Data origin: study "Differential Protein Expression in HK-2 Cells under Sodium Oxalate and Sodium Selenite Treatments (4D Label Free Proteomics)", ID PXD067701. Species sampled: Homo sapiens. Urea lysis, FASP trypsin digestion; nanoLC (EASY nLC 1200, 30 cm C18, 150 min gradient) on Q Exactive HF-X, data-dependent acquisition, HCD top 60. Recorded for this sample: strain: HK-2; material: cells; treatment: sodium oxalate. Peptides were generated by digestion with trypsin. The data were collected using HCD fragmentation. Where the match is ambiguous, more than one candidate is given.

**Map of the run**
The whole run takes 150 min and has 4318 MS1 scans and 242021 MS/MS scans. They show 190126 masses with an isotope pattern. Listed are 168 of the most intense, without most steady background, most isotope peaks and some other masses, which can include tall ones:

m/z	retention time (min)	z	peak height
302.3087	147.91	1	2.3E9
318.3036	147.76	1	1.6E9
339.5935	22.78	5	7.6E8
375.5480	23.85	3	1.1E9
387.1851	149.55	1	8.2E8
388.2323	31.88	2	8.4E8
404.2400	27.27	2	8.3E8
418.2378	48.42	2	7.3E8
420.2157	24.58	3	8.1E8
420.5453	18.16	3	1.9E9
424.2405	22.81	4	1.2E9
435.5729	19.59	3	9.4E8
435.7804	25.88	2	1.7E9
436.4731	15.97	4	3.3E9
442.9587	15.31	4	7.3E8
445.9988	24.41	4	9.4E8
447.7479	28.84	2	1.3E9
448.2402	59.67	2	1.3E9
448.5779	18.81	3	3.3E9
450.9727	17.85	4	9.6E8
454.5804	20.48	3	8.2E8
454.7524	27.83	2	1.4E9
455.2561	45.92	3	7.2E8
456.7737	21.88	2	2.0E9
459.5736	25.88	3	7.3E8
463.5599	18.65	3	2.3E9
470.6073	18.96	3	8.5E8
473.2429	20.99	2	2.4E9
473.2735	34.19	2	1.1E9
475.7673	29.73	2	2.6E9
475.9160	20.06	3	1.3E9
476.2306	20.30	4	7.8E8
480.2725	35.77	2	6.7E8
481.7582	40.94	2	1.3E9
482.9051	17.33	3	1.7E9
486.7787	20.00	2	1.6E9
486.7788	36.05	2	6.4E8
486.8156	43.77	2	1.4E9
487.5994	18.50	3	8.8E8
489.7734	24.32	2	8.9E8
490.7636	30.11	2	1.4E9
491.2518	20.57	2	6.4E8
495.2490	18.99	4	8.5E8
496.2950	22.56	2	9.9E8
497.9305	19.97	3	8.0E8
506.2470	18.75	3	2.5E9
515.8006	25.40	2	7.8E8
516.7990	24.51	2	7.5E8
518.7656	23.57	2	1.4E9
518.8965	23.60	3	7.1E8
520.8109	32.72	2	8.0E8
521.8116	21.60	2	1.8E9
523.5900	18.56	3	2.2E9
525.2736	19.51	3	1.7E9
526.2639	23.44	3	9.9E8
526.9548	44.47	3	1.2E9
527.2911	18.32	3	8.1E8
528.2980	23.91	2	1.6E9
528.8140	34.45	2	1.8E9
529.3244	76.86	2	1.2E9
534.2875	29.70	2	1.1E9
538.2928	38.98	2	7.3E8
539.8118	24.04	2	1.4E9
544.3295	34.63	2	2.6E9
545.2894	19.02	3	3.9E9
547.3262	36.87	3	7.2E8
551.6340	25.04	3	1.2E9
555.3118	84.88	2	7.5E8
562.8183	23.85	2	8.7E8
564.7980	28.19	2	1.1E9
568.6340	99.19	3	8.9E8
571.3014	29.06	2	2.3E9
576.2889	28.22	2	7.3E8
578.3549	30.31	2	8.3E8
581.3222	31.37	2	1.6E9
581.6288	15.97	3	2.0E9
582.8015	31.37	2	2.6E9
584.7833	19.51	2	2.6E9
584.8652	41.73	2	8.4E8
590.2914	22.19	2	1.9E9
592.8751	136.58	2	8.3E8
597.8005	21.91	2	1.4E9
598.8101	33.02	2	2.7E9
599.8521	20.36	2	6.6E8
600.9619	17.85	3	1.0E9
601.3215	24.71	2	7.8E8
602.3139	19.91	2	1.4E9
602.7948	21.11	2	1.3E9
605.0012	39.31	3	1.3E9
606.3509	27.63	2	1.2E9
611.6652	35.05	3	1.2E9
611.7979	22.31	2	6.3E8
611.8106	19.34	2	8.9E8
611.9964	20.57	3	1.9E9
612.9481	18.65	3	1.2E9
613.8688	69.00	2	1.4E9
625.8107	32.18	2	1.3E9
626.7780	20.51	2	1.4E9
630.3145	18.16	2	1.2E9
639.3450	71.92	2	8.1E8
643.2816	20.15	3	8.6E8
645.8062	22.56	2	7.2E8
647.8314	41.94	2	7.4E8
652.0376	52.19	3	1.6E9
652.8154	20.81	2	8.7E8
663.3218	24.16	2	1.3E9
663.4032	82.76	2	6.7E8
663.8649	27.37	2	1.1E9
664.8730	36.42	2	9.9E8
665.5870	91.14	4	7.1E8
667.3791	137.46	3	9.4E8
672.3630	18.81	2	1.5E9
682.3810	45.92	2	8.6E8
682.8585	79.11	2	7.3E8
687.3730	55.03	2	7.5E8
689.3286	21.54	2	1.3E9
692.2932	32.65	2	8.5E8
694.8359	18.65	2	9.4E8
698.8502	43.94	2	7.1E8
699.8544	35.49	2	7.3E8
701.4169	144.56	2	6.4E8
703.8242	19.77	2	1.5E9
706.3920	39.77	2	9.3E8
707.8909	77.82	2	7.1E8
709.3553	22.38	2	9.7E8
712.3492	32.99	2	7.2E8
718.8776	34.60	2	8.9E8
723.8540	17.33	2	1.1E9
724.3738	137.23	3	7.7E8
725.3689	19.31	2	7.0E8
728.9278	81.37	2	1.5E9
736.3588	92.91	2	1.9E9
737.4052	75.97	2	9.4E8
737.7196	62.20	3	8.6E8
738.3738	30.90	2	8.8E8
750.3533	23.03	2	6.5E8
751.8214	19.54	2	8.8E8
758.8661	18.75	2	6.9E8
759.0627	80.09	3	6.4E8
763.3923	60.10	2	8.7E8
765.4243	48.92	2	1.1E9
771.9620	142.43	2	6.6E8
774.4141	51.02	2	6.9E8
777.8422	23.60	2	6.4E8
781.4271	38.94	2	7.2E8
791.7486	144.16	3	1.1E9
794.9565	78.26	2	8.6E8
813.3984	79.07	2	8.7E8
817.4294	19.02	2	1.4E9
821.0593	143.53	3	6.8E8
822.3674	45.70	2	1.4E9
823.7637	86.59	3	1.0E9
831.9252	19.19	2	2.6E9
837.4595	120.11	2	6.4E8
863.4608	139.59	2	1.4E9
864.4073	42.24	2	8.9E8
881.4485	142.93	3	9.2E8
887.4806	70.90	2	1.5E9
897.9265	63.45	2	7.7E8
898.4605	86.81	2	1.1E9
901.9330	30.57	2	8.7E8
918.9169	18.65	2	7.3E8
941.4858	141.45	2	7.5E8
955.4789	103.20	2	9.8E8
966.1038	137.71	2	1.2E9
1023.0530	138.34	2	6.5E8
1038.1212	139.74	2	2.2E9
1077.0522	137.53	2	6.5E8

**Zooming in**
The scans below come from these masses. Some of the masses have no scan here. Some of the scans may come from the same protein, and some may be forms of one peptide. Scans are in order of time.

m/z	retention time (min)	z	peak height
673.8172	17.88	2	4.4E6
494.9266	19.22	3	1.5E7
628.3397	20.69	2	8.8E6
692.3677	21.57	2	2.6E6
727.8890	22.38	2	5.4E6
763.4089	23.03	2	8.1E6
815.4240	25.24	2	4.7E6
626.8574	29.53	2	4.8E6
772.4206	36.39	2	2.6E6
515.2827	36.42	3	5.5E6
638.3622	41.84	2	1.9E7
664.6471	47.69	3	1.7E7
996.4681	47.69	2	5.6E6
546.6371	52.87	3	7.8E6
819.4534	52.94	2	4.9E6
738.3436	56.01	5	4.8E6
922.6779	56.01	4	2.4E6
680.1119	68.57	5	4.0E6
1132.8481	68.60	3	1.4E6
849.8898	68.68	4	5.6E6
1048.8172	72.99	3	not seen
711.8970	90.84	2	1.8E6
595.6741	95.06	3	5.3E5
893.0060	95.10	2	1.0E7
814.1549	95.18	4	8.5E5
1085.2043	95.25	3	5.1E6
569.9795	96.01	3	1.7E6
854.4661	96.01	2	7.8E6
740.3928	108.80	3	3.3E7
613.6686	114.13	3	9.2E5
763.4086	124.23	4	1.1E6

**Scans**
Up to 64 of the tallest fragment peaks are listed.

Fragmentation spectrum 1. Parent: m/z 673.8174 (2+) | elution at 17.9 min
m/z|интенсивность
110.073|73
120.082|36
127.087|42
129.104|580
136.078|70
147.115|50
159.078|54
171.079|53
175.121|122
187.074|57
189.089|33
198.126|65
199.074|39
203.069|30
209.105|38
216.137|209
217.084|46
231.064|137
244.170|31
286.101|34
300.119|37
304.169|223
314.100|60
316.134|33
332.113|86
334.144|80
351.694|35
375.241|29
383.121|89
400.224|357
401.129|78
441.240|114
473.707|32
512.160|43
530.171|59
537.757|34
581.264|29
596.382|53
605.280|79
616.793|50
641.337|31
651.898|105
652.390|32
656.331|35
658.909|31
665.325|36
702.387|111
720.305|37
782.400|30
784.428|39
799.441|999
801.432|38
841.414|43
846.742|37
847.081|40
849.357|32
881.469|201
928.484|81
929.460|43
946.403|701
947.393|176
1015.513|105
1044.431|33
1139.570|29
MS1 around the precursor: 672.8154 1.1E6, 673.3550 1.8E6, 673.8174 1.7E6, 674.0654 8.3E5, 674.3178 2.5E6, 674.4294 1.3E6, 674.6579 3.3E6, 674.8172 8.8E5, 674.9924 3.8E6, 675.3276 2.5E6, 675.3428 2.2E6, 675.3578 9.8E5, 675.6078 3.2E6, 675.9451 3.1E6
Assigned peaks:
175.121  y1 +R
375.241  y3 +TV
702.387  y6 +PTE
351.694  y6++
799.441  y7 +P
400.224  y7++
928.484  y8 +E
1015.513  y9 +S
231.064  b2 +DD
332.113  b3 +T
314.100  b3-H2O
203.069  a2
Peptide: DDTSEPPTETVR
Estimated confidence: confident, 99%
From: Alpha-2-macroglobulin (A2M, Q7SIH1, Bos taurus), a common contaminant

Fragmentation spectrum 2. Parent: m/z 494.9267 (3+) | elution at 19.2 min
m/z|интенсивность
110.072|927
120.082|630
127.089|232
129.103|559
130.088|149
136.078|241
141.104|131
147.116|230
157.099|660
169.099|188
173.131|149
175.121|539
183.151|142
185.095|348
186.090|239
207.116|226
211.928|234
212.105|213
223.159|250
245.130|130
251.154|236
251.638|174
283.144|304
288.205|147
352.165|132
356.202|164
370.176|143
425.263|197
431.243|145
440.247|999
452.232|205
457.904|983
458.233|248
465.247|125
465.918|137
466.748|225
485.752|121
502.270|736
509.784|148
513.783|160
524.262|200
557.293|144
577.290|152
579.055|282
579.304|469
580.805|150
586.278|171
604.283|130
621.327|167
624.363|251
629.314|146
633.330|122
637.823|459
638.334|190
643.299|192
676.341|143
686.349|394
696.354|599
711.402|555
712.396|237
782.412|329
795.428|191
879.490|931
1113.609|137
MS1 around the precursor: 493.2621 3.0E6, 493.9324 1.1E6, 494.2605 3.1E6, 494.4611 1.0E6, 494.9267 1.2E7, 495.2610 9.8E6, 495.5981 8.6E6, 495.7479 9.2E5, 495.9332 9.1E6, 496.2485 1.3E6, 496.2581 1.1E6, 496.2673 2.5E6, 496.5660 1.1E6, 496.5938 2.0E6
Assigned peaks:
175.121  y1 +R
288.205  y2 +L
425.263  y3 +H
624.363  y5 +QA
711.402  y6 +S
356.202  y6++
879.490  y8 +PA
440.247  y8++
513.783  y9++ +F
557.293  y10++ +S
621.327  y11++ +Q
185.095  b2 +SP
370.176  b4 +GQ
604.283  b6 +SF
431.243  y8-H2O++
352.165  b4-H2O
157.099  a2
141.104  PA-CO internal
169.099  PA internal
186.090  GQ internal
223.159  HL-CO internal
245.130  FP internal
251.154  HL internal
283.144  PGQ internal
110.072  immonium H
120.082  immonium F
Peptide: SPGQSFPASQAHLR
Estimated confidence: confident, 99%
From: Alpha-2-macroglobulin (A2M, Q7SIH1, Bos taurus), a common contaminant

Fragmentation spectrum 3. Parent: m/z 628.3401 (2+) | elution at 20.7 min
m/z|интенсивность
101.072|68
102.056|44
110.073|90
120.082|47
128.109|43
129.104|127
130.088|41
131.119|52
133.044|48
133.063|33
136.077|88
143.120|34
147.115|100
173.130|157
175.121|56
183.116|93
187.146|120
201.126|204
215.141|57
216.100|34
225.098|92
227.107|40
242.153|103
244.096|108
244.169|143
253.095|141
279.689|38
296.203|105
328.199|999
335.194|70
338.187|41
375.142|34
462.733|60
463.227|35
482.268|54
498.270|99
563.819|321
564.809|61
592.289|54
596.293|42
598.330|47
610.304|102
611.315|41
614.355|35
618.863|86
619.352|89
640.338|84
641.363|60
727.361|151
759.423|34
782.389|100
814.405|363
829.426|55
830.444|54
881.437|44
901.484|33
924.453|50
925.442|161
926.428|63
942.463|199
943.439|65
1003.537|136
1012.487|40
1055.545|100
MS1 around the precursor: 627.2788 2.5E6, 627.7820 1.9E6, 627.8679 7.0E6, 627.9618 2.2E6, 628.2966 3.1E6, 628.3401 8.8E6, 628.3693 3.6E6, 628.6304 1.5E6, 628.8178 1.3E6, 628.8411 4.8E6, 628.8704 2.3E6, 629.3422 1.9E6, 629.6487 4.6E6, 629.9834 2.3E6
Assigned peaks:
147.115  y1 +K
335.194  y3 +ST
482.268  y4 +F
640.338  y6 +GT
814.405  y8 +SS
942.463  y9 +Q
1055.545  y10 +I
201.126  b2 +VT
129.104  y1-H2O
130.088  y1-NH3
924.453  y9-H2O
925.442  y9-NH3
462.733  y9-H2O++
463.227  y9-NH3++
183.116  b2-H2O
296.203  b3-H2O
598.330  b6-H2O
173.130  a2
101.072  immonium Q
120.082  immonium F
Peptide: VTIQSSGTFSTK
Estimated confidence: confident, 99%
From: Alpha-2-macroglobulin (A2M, Q7SIH1, Bos taurus), a common contaminant

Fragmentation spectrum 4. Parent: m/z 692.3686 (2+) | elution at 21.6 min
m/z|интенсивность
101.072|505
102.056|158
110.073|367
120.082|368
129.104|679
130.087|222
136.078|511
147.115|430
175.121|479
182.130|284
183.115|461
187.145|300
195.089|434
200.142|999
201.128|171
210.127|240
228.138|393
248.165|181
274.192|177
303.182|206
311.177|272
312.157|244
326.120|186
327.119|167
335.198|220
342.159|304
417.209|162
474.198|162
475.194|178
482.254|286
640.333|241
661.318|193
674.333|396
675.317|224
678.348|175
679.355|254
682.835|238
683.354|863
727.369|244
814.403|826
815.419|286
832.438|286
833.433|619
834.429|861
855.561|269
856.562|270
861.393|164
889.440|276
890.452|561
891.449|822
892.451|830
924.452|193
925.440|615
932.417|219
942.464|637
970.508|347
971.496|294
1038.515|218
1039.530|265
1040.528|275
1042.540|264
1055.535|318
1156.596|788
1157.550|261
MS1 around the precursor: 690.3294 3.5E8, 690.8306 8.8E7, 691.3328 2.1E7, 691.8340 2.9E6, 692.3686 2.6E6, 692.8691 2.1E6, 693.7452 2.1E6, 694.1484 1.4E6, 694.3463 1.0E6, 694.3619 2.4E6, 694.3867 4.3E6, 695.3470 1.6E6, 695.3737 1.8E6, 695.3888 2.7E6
Against scan 3, the neutral mass is about 128.06 Da heavier. Shared peaks include that scan's y1, y3, y6, y8, y9 and y10.
Assigned peaks:
147.115  y1 +K
248.165  y2 +T
335.198  y3 +S
482.254  y4 +F
640.333  y6 +GT
727.369  y7 +S
814.403  y8 +S
942.464  y9 +Q
1055.535  y10 +I
1156.596  y11 +T
228.138  b2 +QV
129.104  y1-H2O
130.087  y1-NH3
924.452  y9-H2O
925.440  y9-NH3
1038.515  y10-NH3
210.127  b2-H2O
311.177  b3-H2O
312.157  b3-NH3
101.072  a1
200.142  a2
683.354  prec-H2O++
120.082  immonium F
Peptide: QVTIQSSGTFSTK
Estimated confidence: confident, 99%
From: Alpha-2-macroglobulin (A2M, Q7SIH1, Bos taurus), a common contaminant

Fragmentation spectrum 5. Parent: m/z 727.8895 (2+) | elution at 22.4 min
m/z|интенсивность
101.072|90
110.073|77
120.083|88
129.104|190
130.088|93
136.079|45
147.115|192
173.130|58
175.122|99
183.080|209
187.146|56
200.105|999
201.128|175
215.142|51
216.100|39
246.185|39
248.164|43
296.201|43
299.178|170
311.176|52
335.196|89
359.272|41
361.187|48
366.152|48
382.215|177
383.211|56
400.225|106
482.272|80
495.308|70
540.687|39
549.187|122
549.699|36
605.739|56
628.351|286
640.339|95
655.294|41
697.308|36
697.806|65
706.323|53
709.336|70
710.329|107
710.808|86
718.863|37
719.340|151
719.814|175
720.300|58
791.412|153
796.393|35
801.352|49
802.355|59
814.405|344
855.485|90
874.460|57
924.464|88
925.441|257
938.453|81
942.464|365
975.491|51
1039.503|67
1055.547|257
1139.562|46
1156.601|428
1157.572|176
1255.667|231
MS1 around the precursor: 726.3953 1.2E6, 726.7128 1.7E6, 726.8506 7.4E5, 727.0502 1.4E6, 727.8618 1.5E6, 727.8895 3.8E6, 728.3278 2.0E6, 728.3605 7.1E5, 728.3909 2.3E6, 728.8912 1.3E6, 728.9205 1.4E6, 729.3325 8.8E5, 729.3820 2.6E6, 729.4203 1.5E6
Relative to scan 4, this peptide measures about 71.04 Da heavier. The peaks in common include that scan's y1, y2, y3, y6, y8, y9, y10 and y11. Moved by the same mass: scan 4's b2 to 299.178 (b3 here).
Assigned peaks:
147.115  y1 +K
248.164  y2 +T
335.196  y3 +S
482.272  y4 +F
640.339  y6 +GT
814.405  y8 +SS
942.464  y9 +Q
1055.547  y10 +I
1156.601  y11 +T
1255.667  y12 +V
200.105  b2 +AQ
299.178  b3 +V
400.225  b4 +T
129.104  y1-H2O
130.088  y1-NH3
796.393  y8-H2O
925.441  y9-NH3
183.080  b2-NH3
382.215  b4-H2O
187.146  TI-CO internal
215.142  TI internal
216.100  QS internal
101.072  immonium Q
120.083  immonium F
Peptide: AQVTIQSSGTFSTK
Estimated confidence: confident, 99%
From: Alpha-2-macroglobulin (A2M, Q7SIH1, Bos taurus), a common contaminant

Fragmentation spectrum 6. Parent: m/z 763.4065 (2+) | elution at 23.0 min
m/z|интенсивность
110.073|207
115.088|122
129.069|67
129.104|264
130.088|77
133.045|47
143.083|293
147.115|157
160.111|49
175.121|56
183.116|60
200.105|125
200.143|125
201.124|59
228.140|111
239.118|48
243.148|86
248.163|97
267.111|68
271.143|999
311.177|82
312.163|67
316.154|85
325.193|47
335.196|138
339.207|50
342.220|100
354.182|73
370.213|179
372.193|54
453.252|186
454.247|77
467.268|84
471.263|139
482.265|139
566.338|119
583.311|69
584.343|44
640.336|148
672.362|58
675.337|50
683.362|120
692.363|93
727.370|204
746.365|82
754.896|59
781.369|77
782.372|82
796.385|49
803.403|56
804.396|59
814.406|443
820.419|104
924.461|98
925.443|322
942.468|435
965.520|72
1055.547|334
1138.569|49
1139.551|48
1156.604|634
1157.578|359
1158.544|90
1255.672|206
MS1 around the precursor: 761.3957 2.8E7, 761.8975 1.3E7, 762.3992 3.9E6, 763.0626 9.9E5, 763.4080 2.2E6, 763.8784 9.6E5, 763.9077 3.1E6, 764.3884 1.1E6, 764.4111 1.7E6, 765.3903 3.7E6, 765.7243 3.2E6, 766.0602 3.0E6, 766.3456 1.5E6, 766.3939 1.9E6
Compared with scan 5, this peptide measures about 71.03 Da heavier. Shared peaks include that scan's y3, y4, y6, y8, y9, y10, y11 and y12. Shifted by that mass: scan 5's b2 to 271.143 (b3 here), b3 to 370.213 (b4 here), b4 to 471.263 (b5 here).
Assigned peaks:
147.115  y1 +K
248.163  y2 +T
335.196  y3 +S
482.265  y4 +F
583.311  y5 +T
640.336  y6 +G
727.370  y7 +S
814.406  y8 +S
942.468  y9 +Q
1055.547  y10 +I
1156.604  y11 +T
1255.672  y12 +V
692.363  y13++ +Q
143.083  b2 +AA
271.143  b3 +Q
370.213  b4 +V
471.263  b5 +T
584.343  b6 +I
129.104  y1-H2O
130.088  y1-NH3
796.385  y8-H2O
924.461  y9-H2O
925.443  y9-NH3
1138.569  y11-H2O
1139.551  y11-NH3
683.362  y13-H2O++
453.252  b5-H2O
566.338  b6-H2O
115.088  a2
243.148  a3
342.220  a4
754.896  prec-NH3++
183.116  VT-H2O internal
200.105  AQ internal
201.124  VT internal
Peptide: AAQVTIQSSGTFSTK
Estimated confidence: confident, 99%
From: Alpha-2-macroglobulin (A2M, Q7SIH1, Bos taurus), a common contaminant

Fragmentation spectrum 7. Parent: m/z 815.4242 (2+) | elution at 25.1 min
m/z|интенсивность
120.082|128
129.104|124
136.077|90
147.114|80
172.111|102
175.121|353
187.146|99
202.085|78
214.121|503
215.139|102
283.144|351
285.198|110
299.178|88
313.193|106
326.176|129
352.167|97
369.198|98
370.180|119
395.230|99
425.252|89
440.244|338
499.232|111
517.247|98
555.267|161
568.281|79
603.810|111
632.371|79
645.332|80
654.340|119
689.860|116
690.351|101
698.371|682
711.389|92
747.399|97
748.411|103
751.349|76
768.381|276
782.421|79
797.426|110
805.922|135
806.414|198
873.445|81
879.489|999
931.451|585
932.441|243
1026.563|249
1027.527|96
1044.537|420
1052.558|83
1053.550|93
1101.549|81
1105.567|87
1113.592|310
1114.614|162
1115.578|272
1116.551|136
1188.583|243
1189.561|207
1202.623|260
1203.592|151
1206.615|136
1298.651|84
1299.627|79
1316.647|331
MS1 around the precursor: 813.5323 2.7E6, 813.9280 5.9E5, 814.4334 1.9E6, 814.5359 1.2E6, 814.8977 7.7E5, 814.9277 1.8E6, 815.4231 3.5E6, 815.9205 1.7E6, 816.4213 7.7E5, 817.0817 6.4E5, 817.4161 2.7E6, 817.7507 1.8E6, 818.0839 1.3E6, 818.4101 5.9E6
Compared with scan 2, this peptide measures about 147.08 Da heavier. Recurring here: scan 2's y1, y6, y8 and y8++. Shifted by that mass: scan 2's b4 to 517.247 (b5 here), b6 to 751.349 (b7 here).
Assigned peaks:
175.121  y1 +R
711.389  y6
782.421  y7 +A
879.489  y8 +P
440.244  y8++
1026.563  y9 +F
1113.592  y10 +S
1298.651  y12 +GQ
698.371  y13++ +P
517.247  b5
751.349  b7 +SF
689.860  y13-NH3++
499.232  b5-H2O
806.414  prec-H2O++
283.144  PGQ internal
120.082  immonium F
Peptide: FSPGQSFPASQAHLR
Estimated confidence: confident, 99%
From: Alpha-2-macroglobulin (A2M, Q7SIH1, Bos taurus), a common contaminant

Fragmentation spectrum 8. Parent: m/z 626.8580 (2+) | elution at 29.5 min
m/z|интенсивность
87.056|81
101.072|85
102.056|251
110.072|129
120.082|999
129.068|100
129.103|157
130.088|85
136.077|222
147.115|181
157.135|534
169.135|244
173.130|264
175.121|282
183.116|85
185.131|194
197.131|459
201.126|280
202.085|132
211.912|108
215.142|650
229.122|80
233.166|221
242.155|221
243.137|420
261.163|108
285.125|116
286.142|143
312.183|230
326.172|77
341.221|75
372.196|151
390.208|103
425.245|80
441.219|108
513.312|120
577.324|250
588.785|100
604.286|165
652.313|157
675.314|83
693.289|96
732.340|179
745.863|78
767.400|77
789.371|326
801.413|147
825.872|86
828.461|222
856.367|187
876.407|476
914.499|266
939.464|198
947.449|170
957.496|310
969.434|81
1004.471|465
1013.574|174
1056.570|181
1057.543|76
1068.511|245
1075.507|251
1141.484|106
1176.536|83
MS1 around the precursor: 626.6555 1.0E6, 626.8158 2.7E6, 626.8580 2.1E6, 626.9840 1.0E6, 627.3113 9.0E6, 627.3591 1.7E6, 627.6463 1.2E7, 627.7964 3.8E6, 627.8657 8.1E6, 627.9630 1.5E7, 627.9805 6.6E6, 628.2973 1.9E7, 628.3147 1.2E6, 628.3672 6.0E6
Assigned peaks:
175.121  y1 +R
513.312  y5
828.461  y8 +SDI
957.496  y9 +E
1056.570  y10 +V
577.324  y11++ +P
197.131  b2 +VP
425.245  b4 +VE
169.135  a2
102.056  immonium E
Peptide: VPVESDIAPVAR
Estimated confidence: confident, 99%
From: Alpha-2-macroglobulin (A2M, Q7SIH1, Bos taurus), a common contaminant

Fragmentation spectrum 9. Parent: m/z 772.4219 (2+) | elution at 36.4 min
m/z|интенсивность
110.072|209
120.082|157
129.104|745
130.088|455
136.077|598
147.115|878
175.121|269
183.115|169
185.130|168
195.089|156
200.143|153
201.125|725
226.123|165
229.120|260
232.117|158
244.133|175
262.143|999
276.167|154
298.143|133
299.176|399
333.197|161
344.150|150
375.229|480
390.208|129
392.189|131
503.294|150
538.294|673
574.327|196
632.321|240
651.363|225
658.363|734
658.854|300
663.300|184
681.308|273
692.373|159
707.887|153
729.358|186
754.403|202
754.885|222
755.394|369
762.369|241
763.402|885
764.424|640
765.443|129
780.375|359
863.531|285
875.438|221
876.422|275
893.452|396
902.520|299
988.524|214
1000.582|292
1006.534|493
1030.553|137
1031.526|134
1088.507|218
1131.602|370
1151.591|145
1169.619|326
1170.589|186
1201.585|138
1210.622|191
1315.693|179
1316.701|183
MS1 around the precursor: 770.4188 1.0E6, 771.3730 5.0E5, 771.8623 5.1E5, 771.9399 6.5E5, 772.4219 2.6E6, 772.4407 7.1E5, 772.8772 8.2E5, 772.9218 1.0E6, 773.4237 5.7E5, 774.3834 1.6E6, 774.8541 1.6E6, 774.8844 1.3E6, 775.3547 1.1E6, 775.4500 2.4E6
Assigned peaks:
147.115  y1 +K
262.143  y2 +D
375.229  y3 +L
538.294  y4 +Y
651.363  y5 +I
863.531  y7 +VL
1000.582  y8 +H
1315.693  y11 +SNN
658.363  y11++
707.887  y12++ +V
229.120  b2 +EV
681.308  b6
780.375  b7 +V
893.452  b8 +L
1006.534  b9 +I
1169.619  b10 +Y
129.104  y1-H2O
130.088  y1-NH3
244.133  y2-H2O
298.143  b3-H2O
663.300  b6-H2O
762.369  b7-H2O
875.438  b8-H2O
876.422  b8-NH3
988.524  b9-H2O
1151.591  b10-H2O
201.125  a2
763.402  prec-H2O++
392.189  YLD internal
110.072  immonium H
136.077  immonium Y
1316.701  y11 iso1
Peptide: EVSNNHVLIYLDK
Estimated confidence: confident, 99%
From: Alpha-2-macroglobulin (A2M, Q7SIH1, Bos taurus), a common contaminant

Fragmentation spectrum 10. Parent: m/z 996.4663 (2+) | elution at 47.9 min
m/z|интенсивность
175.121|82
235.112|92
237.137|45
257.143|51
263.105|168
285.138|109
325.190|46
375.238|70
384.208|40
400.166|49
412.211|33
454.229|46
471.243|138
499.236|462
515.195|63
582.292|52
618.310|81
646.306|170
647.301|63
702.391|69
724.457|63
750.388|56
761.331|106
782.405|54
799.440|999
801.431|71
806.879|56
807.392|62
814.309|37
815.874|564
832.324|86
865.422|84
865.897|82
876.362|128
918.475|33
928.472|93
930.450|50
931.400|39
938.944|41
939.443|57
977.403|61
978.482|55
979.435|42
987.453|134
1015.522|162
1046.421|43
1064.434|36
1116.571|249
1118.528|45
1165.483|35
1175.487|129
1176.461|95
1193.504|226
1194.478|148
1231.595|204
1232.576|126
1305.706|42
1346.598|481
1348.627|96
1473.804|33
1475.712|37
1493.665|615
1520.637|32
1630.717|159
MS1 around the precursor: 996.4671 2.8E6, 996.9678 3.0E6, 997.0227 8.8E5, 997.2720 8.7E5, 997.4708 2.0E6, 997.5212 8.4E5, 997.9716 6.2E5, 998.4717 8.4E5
Relative to scan 1, the neutral mass is about 645.30 Da heavier. The peaks in common include that scan's y1, y3, y6, y7, y8 and y9. Shifted by that mass: scan 1's b2 to 876.362 (b7 here), b3 to 977.403 (b8 here).
Assigned peaks:
175.121  y1 +R
375.238  y3 +TV
702.391  y6 +PTE
799.440  y7 +P
928.472  y8 +E
1015.522  y9 +S
1116.571  y10 +T
1231.595  y11 +D
1346.598  y12 +D
1493.665  y13 +F
1630.717  y14 +H
815.874  y14++
865.422  y15++ +V
938.944  y16++ +F
263.105  b2 +DF
499.236  b4 +VH
646.306  b5 +F
761.331  b6 +D
876.362  b7 +D
977.403  b8 +T
1064.434  b9 +S
1193.504  b10 +E
782.405  y7-NH3
806.879  y14-H2O++
930.450  y16-NH3++
1046.421  b9-H2O
1175.487  b10-H2O
235.112  a2
471.243  a4
618.310  a5
1165.483  a10
987.453  prec-H2O++
237.137  VH internal
257.143  HF-CO internal
285.138  HF internal
384.208  FVH internal
400.166  HFD internal
515.195  HFDD internal
939.443  y16++ iso1
Peptide: DFVHFDDTSEPPTETVR
Estimated confidence: confident, 99%
From: Alpha-2-macroglobulin (A2M, Q7SIH1, Bos taurus), a common contaminant

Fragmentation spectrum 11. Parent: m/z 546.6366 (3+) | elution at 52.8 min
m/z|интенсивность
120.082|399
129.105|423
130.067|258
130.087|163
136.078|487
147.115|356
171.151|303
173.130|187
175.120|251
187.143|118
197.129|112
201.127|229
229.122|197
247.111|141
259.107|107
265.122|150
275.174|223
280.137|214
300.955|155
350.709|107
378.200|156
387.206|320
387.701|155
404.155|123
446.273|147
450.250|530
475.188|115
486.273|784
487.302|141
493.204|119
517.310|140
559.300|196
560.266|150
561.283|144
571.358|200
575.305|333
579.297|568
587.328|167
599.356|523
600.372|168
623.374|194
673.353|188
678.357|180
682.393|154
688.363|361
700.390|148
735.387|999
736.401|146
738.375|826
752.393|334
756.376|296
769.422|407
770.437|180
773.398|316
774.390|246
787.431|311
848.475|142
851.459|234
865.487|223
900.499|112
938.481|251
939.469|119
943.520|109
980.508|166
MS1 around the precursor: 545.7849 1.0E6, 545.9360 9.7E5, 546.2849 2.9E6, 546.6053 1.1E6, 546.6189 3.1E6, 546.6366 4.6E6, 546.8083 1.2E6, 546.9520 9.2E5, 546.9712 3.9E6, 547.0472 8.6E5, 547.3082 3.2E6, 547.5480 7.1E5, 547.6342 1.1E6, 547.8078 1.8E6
Assigned peaks:
147.115  y1 +K
446.273  y4 +EAV
575.305  y5 +E
738.375  y6 +Y
851.459  y7 +L
938.481  y8 +S
387.206  b3 +RTE
486.273  b4 +V
599.356  b5 +L
700.390  b6 +T
350.709  b6++
787.431  b7 +S
900.499  b8 +L
129.105  y1-H2O
130.087  y1-NH3
682.393  b6-H2O
769.422  b7-H2O
571.358  a5
136.078  immonium Y
Peptide: RTEVLTSLYEEAVK
Estimated confidence: confident, 99%
From: Alpha-2-macroglobulin (A2M, Q7SIH1, Bos taurus), a common contaminant

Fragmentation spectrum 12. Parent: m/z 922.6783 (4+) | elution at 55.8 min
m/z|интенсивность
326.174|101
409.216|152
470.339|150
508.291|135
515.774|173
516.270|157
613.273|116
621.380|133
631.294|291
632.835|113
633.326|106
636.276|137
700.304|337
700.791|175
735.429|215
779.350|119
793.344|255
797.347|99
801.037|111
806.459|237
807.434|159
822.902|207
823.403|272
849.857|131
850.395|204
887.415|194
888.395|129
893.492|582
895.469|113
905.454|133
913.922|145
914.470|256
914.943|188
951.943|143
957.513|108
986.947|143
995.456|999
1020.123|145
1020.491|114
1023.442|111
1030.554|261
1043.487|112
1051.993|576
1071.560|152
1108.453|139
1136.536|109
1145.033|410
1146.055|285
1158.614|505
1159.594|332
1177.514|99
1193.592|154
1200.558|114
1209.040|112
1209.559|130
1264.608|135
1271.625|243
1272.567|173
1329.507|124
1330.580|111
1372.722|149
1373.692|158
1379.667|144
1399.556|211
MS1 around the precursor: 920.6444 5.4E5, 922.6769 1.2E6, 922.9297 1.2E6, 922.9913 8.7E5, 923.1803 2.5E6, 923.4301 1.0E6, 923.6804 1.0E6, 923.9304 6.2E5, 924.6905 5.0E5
Assigned peaks:
409.216  y3 +FSR
508.291  y4 +V
621.380  y5 +L
735.429  y6 +N
806.459  y7 +A
893.492  y8 +S
1030.554  y9 +H
515.774  y9++
1193.592  y10 +Y
632.835  y11++ +A
1379.667  y12 +D
822.902  y14++ +HQ
887.415  y15++ +E
951.943  y16++ +E
995.456  y17++ +S
1051.993  y18++ +L
1145.033  y19++ +W
631.294  b5
1108.453  b9
1399.556  b11 +YQ
700.304  b11++
793.344  b12++ +W
849.857  b13++ +L
986.947  y17-NH3++
1043.487  y18-NH3++
1136.536  y19-NH3++
1200.558  y20-NH3++
613.273  b5-H2O
823.403  y14++ iso1
Peptide: YKDHSPC(cam)YGYQWLSEEHQDAYHSANLVFSR
Estimated confidence: confident, 99%
From: Alpha-2-macroglobulin (A2M, Q7SIH1, Bos taurus), a common contaminant

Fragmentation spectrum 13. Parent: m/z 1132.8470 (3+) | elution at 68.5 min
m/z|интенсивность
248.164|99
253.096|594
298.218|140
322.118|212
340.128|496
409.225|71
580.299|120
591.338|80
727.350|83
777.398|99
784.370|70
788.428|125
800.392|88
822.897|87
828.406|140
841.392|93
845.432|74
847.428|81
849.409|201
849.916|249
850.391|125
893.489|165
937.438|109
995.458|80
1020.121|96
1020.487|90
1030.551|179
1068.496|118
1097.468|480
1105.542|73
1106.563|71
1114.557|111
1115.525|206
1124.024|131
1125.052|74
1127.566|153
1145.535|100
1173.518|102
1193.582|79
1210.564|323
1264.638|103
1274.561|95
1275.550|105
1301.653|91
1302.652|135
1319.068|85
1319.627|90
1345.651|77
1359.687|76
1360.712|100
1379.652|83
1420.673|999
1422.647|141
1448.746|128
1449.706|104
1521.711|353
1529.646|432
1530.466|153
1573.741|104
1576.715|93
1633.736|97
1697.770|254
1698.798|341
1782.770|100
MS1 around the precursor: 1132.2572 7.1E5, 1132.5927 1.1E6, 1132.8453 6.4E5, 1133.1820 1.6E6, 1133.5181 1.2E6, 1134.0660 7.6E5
Relative to scan 12, the neutral mass is about 291.16 Da lighter. The peaks in common include that scan's y3, y8, y9, y12, y14++ and y17++. Shifted by that mass: that scan's b5 to 340.128 (b3 here).
Assigned peaks:
409.225  y3 +FSR
893.489  y8
1030.551  y9 +H
1264.638  y11 +AY
1379.652  y12 +D
822.897  y14++ +HQ
995.458  y17++ +SEE
253.096  b2 +DH
340.128  b3 +S
788.428  y7-H2O
322.118  b3-H2O
Peptide: DHSPC(cam)YGYQWLSEEHQDAYHSANLVFSR
Estimated confidence: probable, 90%
From: Alpha-2-macroglobulin (A2M, Q7SIH1, Bos taurus), a common contaminant

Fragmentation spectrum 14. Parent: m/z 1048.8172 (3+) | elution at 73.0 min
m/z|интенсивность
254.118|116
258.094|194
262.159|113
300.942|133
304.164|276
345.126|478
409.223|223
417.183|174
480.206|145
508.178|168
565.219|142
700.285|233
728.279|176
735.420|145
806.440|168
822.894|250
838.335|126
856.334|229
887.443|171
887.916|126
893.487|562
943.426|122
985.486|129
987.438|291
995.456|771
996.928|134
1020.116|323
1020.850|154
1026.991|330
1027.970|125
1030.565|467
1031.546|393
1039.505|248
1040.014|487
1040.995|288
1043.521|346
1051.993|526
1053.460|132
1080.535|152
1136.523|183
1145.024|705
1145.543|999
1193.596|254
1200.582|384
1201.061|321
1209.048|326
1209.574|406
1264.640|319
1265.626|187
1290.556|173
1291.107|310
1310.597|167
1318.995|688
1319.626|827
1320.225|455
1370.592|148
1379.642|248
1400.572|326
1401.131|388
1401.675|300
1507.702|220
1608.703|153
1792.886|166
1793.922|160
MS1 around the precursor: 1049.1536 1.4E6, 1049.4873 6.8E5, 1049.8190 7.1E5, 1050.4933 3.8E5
Compared with scan 13, the neutral mass is about 252.09 Da lighter. Shared peaks include that scan's y3, y8, y11, y14++ and y17++.
Assigned peaks:
409.223  y3 +FSR
735.420  y6 +NLV
806.440  y7 +A
893.487  y8 +S
1193.596  y10 +YH
1264.640  y11 +A
1507.702  y13 +QD
822.894  y14++ +H
995.456  y17++ +SEE
1051.993  y18++ +L
1145.024  y19++ +W
1209.048  y20++ +Q
987.438  y24+++
345.126  b3 +SPC(cam)
508.178  b4 +Y
565.219  b5 +G
728.279  b6 +Y
856.334  b7 +Q
943.426  y16-NH3++
1136.523  y19-NH3++
1310.597  y22-NH3++
838.335  b7-H2O
Peptide: SPC(cam)YGYQWLSEEHQDAYHSANLVFSR
Estimated confidence: confident, 99%
From: Alpha-2-macroglobulin (A2M, Q7SIH1, Bos taurus), a common contaminant

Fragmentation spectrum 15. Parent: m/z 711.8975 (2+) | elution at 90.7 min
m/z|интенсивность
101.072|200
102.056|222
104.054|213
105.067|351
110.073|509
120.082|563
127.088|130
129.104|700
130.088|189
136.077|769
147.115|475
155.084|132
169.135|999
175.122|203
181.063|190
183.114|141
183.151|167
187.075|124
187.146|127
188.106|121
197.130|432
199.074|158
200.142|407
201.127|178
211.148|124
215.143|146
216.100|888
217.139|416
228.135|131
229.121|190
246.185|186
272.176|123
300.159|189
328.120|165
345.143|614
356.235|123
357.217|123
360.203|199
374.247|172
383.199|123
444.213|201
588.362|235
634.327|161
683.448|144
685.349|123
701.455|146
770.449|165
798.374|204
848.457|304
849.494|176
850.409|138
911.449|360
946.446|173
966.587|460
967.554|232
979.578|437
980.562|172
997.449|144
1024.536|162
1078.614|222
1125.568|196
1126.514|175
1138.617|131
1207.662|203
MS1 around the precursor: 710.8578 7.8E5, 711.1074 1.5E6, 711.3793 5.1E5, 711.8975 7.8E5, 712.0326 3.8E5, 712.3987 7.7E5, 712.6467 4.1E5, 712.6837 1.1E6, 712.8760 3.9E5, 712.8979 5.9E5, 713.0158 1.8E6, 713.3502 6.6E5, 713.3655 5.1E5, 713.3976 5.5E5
Assigned peaks:
147.115  y1 +K
246.185  y2 +V
374.247  y3 +Q
588.362  y5 +TI
701.455  y6 +L
979.578  y8 +MF
1078.614  y9 +V
1207.662  y10 +E
216.100  b2 +SQ
345.143  b3 +E
444.213  b4 +V
129.104  y1-H2O
130.088  y1-NH3
356.235  y3-H2O
357.217  y3-NH3
683.448  y6-H2O
199.074  b2-NH3
328.120  b3-NH3
188.106  a2
101.072  immonium Q
102.056  immonium E
104.054  immonium M
120.082  immonium F
Peptide: SQEVMFLTIQVK
Estimated confidence: confident, 99%
From: Alpha-2-macroglobulin (A2M, Q7SIH1, Bos taurus), a common contaminant

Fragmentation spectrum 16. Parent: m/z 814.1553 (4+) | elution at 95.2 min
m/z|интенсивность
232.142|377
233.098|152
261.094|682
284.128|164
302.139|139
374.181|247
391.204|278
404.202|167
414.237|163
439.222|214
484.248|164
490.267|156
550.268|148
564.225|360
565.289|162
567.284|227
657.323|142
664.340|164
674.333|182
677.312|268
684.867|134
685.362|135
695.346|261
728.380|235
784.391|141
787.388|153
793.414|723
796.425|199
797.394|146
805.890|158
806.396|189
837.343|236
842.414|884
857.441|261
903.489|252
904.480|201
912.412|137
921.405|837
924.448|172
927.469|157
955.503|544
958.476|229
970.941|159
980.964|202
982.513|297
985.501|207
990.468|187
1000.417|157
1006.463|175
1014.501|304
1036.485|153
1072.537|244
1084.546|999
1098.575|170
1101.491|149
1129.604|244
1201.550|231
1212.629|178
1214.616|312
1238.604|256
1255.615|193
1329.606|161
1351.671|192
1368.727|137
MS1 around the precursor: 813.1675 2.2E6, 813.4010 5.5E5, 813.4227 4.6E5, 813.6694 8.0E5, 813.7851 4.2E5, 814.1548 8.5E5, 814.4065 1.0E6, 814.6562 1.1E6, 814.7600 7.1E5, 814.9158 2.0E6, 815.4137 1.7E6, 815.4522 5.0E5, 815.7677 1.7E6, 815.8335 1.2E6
Assigned peaks:
232.142  y2 +GR
564.225  y5 +C(cam)GN(deam)
677.312  y6 +I
837.343  y7 +C(cam)
1000.417  y8 +Y
921.405  y15++
970.941  y16++ +V
1006.463  y17++ +A
414.237  b4
982.513  b10
1129.604  b11 +F
912.412  y15-H2O++
796.425  b8-H2O
484.248  PEKE internal
Peptide: VSVQLEASPAFLAVPEKEQETYC(cam)IC(cam)GN(deam)GR
Estimated confidence: probable, 90%
From: Alpha-2-macroglobulin (A2M, Q7SIH1, Bos taurus), a common contaminant

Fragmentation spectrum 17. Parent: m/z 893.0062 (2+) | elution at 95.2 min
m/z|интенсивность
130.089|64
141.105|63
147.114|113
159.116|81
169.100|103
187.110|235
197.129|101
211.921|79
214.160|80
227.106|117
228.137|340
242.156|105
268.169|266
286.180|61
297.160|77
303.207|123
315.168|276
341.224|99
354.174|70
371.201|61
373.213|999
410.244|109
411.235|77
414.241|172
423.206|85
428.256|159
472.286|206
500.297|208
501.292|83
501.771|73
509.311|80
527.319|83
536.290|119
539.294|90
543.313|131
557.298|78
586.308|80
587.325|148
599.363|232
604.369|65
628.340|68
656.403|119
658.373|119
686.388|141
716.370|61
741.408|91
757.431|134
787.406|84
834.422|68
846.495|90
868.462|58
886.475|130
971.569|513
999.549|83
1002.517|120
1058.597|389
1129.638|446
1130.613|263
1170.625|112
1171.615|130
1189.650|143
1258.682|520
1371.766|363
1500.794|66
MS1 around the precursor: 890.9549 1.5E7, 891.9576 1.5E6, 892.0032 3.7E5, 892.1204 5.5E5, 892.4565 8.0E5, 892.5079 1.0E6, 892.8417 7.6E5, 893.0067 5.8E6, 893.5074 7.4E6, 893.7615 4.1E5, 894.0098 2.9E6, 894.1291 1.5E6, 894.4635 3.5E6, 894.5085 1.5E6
Assigned peaks:
147.114  y1 +K
373.213  y3 +PE
472.286  y4 +V
656.403  y6 +LA
971.569  y9 +PAF
1058.597  y10 +S
1129.638  y11 +A
1258.682  y12 +E
1371.766  y13 +L
686.388  y13++
187.110  b2 +VS
286.180  b3 +V
414.241  b4 +Q
527.319  b5 +L
130.089  y1-NH3
741.408  y14-H2O++
169.100  b2-H2O
268.169  b3-H2O
509.311  b5-H2O
159.116  a2
197.129  VP internal
227.106  PE internal
228.137  VQ internal
297.160  SVQ-H2O internal
315.168  SVQ internal
341.224  VQL internal
428.256  SVQL internal
599.363  PAFLAV internal
Peptide: VSVQLEASPAFLAVPEK
Estimated confidence: confident, 99%
From: Alpha-2-macroglobulin (A2M, Q7SIH1, Bos taurus), a common contaminant

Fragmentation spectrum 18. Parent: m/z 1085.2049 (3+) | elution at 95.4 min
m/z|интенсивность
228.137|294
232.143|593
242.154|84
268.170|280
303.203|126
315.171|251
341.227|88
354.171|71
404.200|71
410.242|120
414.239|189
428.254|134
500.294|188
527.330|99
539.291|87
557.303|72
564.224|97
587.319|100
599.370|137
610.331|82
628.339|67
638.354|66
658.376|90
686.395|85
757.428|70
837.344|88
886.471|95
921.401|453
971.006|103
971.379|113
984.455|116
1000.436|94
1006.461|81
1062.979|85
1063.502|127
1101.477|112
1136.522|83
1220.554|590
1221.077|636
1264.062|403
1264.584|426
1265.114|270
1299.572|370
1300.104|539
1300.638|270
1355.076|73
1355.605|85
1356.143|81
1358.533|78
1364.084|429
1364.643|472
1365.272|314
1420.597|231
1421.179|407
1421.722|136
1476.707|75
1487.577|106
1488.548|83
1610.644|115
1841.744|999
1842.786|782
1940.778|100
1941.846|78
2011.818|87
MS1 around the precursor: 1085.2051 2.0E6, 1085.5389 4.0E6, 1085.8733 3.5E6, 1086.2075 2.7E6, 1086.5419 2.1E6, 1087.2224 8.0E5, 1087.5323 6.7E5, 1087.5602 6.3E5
Same neutral mass as scan 16, in a different charge state and at about the same time. Recurring here: that scan's b4, y2, y5, y7, y15++ and y17++.
Assigned peaks:
232.143  y2 +GR
564.224  y5 +C(cam)GN(deam)
837.344  y7 +C(cam)I
1358.533  y11
1487.577  y12 +E
1841.744  y15 +PEK
921.401  y15++
1006.461  y17++ +AV
1062.979  y18++ +L
1136.522  y19++ +F
1220.554  y21++ +PA
1264.062  y22++ +S
414.239  b4
1355.605  y24-NH3++
268.170  b3-H2O
638.354  b6-H2O
Peptide: VSVQLEASPAFLAVPEKEQETYC(cam)IC(cam)GN(deam)GR
Estimated confidence: probable, 90%
From: Alpha-2-macroglobulin (A2M, Q7SIH1, Bos taurus), a common contaminant

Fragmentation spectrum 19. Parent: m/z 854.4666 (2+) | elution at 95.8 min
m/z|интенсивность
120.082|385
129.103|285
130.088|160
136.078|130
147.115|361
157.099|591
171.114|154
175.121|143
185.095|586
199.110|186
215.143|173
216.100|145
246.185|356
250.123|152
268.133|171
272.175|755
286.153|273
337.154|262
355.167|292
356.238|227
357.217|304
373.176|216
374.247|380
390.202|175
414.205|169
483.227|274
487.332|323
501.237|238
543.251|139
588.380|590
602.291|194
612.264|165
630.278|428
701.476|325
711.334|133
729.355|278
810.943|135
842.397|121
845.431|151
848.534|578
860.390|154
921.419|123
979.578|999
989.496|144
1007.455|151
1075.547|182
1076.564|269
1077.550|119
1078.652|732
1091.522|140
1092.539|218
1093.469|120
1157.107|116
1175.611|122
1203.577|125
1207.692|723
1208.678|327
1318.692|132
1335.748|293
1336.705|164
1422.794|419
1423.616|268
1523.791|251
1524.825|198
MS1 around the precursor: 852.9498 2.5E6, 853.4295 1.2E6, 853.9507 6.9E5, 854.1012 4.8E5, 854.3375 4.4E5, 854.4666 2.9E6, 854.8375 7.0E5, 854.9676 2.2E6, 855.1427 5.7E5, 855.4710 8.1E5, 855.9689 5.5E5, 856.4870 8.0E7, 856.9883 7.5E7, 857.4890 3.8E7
Compared with scan 15, the neutral mass is about 285.14 Da heavier. Recurring here: scan 15's y1, y2, y3 and y8. Moved by the same mass: scan 15's b2 to 501.237 (b5 here), b3 to 630.278 (b6 here), b4 to 729.355 (b7 here).
Assigned peaks:
147.115  y1 +K
246.185  y2 +V
374.247  y3 +Q
487.332  y4 +I
588.380  y5 +T
701.476  y6 +L
848.534  y7 +F
979.578  y8 +M
1078.652  y9 +V
1207.692  y10 +E
1335.748  y11 +Q
1422.794  y12 +S
810.943  y14++ +PT
185.095  b2 +SP
373.176  b4 +TS
501.237  b5 +Q
630.278  b6 +E
729.355  b7 +V
860.390  b8 +M
1007.455  b9 +F
129.103  y1-H2O
130.088  y1-NH3
357.217  y3-NH3
268.133  b3-H2O
355.167  b4-H2O
483.227  b5-H2O
612.264  b6-H2O
711.334  b7-H2O
842.397  b8-H2O
1203.577  b11-H2O
157.099  a2
602.291  a6
171.114  PT-CO internal
199.110  PT internal
215.143  LT internal
216.100  SQ internal
414.205  PTSQ internal
543.251  PTSQE internal
120.082  immonium F
Peptide: SPTSQEVMFLTIQVK
Estimated confidence: confident, 99%
From: Alpha-2-macroglobulin (A2M, Q7SIH1, Bos taurus), a common contaminant

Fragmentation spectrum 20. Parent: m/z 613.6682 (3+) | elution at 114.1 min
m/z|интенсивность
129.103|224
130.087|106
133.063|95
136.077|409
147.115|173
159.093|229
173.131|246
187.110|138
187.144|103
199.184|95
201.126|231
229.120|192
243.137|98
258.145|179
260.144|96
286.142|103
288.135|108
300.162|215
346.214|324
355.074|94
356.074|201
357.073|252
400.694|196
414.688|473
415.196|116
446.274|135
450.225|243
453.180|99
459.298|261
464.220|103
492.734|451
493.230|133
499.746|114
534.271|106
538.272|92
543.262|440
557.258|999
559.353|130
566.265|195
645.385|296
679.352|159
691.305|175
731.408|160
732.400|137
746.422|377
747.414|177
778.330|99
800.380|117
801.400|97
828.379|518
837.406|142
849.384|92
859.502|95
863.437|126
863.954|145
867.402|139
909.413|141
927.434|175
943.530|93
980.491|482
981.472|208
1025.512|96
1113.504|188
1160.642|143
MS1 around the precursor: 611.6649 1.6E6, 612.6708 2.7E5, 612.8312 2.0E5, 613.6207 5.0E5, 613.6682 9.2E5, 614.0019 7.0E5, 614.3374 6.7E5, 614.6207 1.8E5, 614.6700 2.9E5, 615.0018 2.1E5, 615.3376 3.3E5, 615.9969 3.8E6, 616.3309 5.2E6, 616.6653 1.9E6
Assigned peaks:
147.115  y1 +K
346.214  y3 +AQ
459.298  y4 +L
645.385  y5 +W
746.422  y6 +T
859.502  y7 +L
1160.642  y10 +TEA
863.437  y15++
229.120  b2 +ID
566.265  b5 +EAH
679.352  b6 +I
909.413  b8 +TE
980.491  b9 +A
129.103  y1-H2O
130.087  y1-NH3
258.145  y2-NH3
732.400  y13-H2O++
538.272  b10-H2O++
201.126  a2
453.180  DEAH internal
159.093  immonium W
Peptide: IDEAHITEALTWLAQK
Estimated confidence: confident, 99%
From: Alpha-2-macroglobulin (A2M, Q7SIH1, Bos taurus), a common contaminant

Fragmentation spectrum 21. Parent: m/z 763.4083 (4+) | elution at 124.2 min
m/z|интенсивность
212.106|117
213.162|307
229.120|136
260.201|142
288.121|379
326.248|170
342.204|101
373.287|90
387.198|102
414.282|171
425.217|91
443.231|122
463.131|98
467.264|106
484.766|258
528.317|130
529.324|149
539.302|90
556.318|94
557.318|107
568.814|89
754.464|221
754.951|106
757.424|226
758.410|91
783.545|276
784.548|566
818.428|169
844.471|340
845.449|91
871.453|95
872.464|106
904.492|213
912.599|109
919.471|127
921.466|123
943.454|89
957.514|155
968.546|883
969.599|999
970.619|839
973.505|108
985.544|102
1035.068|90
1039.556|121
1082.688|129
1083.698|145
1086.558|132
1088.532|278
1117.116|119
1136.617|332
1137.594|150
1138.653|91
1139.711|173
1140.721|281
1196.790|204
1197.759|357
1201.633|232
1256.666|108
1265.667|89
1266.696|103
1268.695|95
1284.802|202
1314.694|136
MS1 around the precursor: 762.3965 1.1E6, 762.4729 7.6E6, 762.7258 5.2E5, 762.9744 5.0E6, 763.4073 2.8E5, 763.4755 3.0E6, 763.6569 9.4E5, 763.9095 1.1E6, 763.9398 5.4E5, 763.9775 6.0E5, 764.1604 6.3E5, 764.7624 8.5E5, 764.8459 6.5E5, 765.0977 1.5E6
Assigned peaks:
757.424  y6
871.453  y7 +N
484.766  y8++ +P
1039.556  y9 +A
1136.617  y10 +P
568.814  y10++
872.464  y16++
985.544  y18++ +IL
1035.068  y19++ +V
288.121  b3 +SAE
Peptide: SAEVEMTAYVILAHVTAQPAPNPEDLKR
Estimated confidence: probable, 90%
From: Alpha-2-macroglobulin (A2M, Q7SIH1, Bos taurus), a common contaminant

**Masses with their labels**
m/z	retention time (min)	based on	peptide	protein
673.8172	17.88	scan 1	DDTSEPPTETVR	A2M of Bos taurus, a contaminant
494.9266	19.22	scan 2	SPGQSFPASQAHLR	A2M of Bos taurus, a contaminant
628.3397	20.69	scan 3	VTIQSSGTFSTK	A2M of Bos taurus, a contaminant
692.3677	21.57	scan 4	QVTIQSSGTFSTK	A2M of Bos taurus, a contaminant
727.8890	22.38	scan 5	AQVTIQSSGTFSTK	A2M of Bos taurus, a contaminant
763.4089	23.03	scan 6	AAQVTIQSSGTFSTK	A2M of Bos taurus, a contaminant
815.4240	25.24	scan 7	FSPGQSFPASQAHLR	A2M of Bos taurus, a contaminant
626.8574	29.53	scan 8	VPVESDIAPVAR	A2M of Bos taurus, a contaminant
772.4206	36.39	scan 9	EVSNNHVLIYLDK	A2M of Bos taurus, a contaminant
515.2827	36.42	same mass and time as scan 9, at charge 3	EVSNNHVLIYLDK	A2M of Bos taurus, a contaminant
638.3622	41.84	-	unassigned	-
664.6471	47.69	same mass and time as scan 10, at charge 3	DFVHFDDTSEPPTETVR	A2M of Bos taurus, a contaminant
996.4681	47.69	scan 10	DFVHFDDTSEPPTETVR	A2M of Bos taurus, a contaminant
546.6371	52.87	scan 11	RTEVLTSLYEEAVK	A2M of Bos taurus, a contaminant
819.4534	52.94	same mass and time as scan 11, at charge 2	RTEVLTSLYEEAVK	A2M of Bos taurus, a contaminant
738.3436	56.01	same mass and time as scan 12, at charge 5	YKDHSPC(cam)YGYQWLSEEHQDAYHSANLVFSR	A2M of Bos taurus, a contaminant
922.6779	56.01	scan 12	YKDHSPC(cam)YGYQWLSEEHQDAYHSANLVFSR	A2M of Bos taurus, a contaminant
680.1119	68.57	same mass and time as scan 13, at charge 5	DHSPC(cam)YGYQWLSEEHQDAYHSANLVFSR	A2M of Bos taurus, a contaminant
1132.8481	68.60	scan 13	DHSPC(cam)YGYQWLSEEHQDAYHSANLVFSR	A2M of Bos taurus, a contaminant
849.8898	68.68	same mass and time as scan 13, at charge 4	DHSPC(cam)YGYQWLSEEHQDAYHSANLVFSR	A2M of Bos taurus, a contaminant
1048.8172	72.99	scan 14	SPC(cam)YGYQWLSEEHQDAYHSANLVFSR	A2M of Bos taurus, a contaminant
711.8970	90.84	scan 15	SQEVMFLTIQVK	A2M of Bos taurus, a contaminant
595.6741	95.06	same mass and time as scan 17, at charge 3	VSVQLEASPAFLAVPEK	A2M of Bos taurus, a contaminant
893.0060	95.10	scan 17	VSVQLEASPAFLAVPEK	A2M of Bos taurus, a contaminant
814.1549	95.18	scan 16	VSVQLEASPAFLAVPEKEQETYC(cam)IC(cam)GN(deam)GR	A2M of Bos taurus, a contaminant
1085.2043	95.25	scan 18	VSVQLEASPAFLAVPEKEQETYC(cam)IC(cam)GN(deam)GR	A2M of Bos taurus, a contaminant
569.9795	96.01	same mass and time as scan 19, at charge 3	SPTSQEVMFLTIQVK	A2M of Bos taurus, a contaminant
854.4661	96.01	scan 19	SPTSQEVMFLTIQVK	A2M of Bos taurus, a contaminant
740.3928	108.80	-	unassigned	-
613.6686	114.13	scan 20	IDEAHITEALTWLAQK	A2M of Bos taurus, a contaminant
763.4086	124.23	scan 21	SAEVEMTAYVILAHVTAQPAPNPEDLKR	A2M of Bos taurus, a contaminant

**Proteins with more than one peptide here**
- Scans 1, 2, 3, 4, 5, 6, 7, 8, 9, 10, 11, 12, 13, 14, 15, 16, 17, 18, 19, 20 and 21: 20 peptides of Alpha-2-macroglobulin (A2M, Q7SIH1, Bos taurus), a common contaminant. These scans cover residues 94-108, 425-454, 528-539, 572-586, 718-734, 826-854, 1095-1110, 1200-1213, 1240-1267, 1312-1326 and 1445-1457 of its 1510 residues.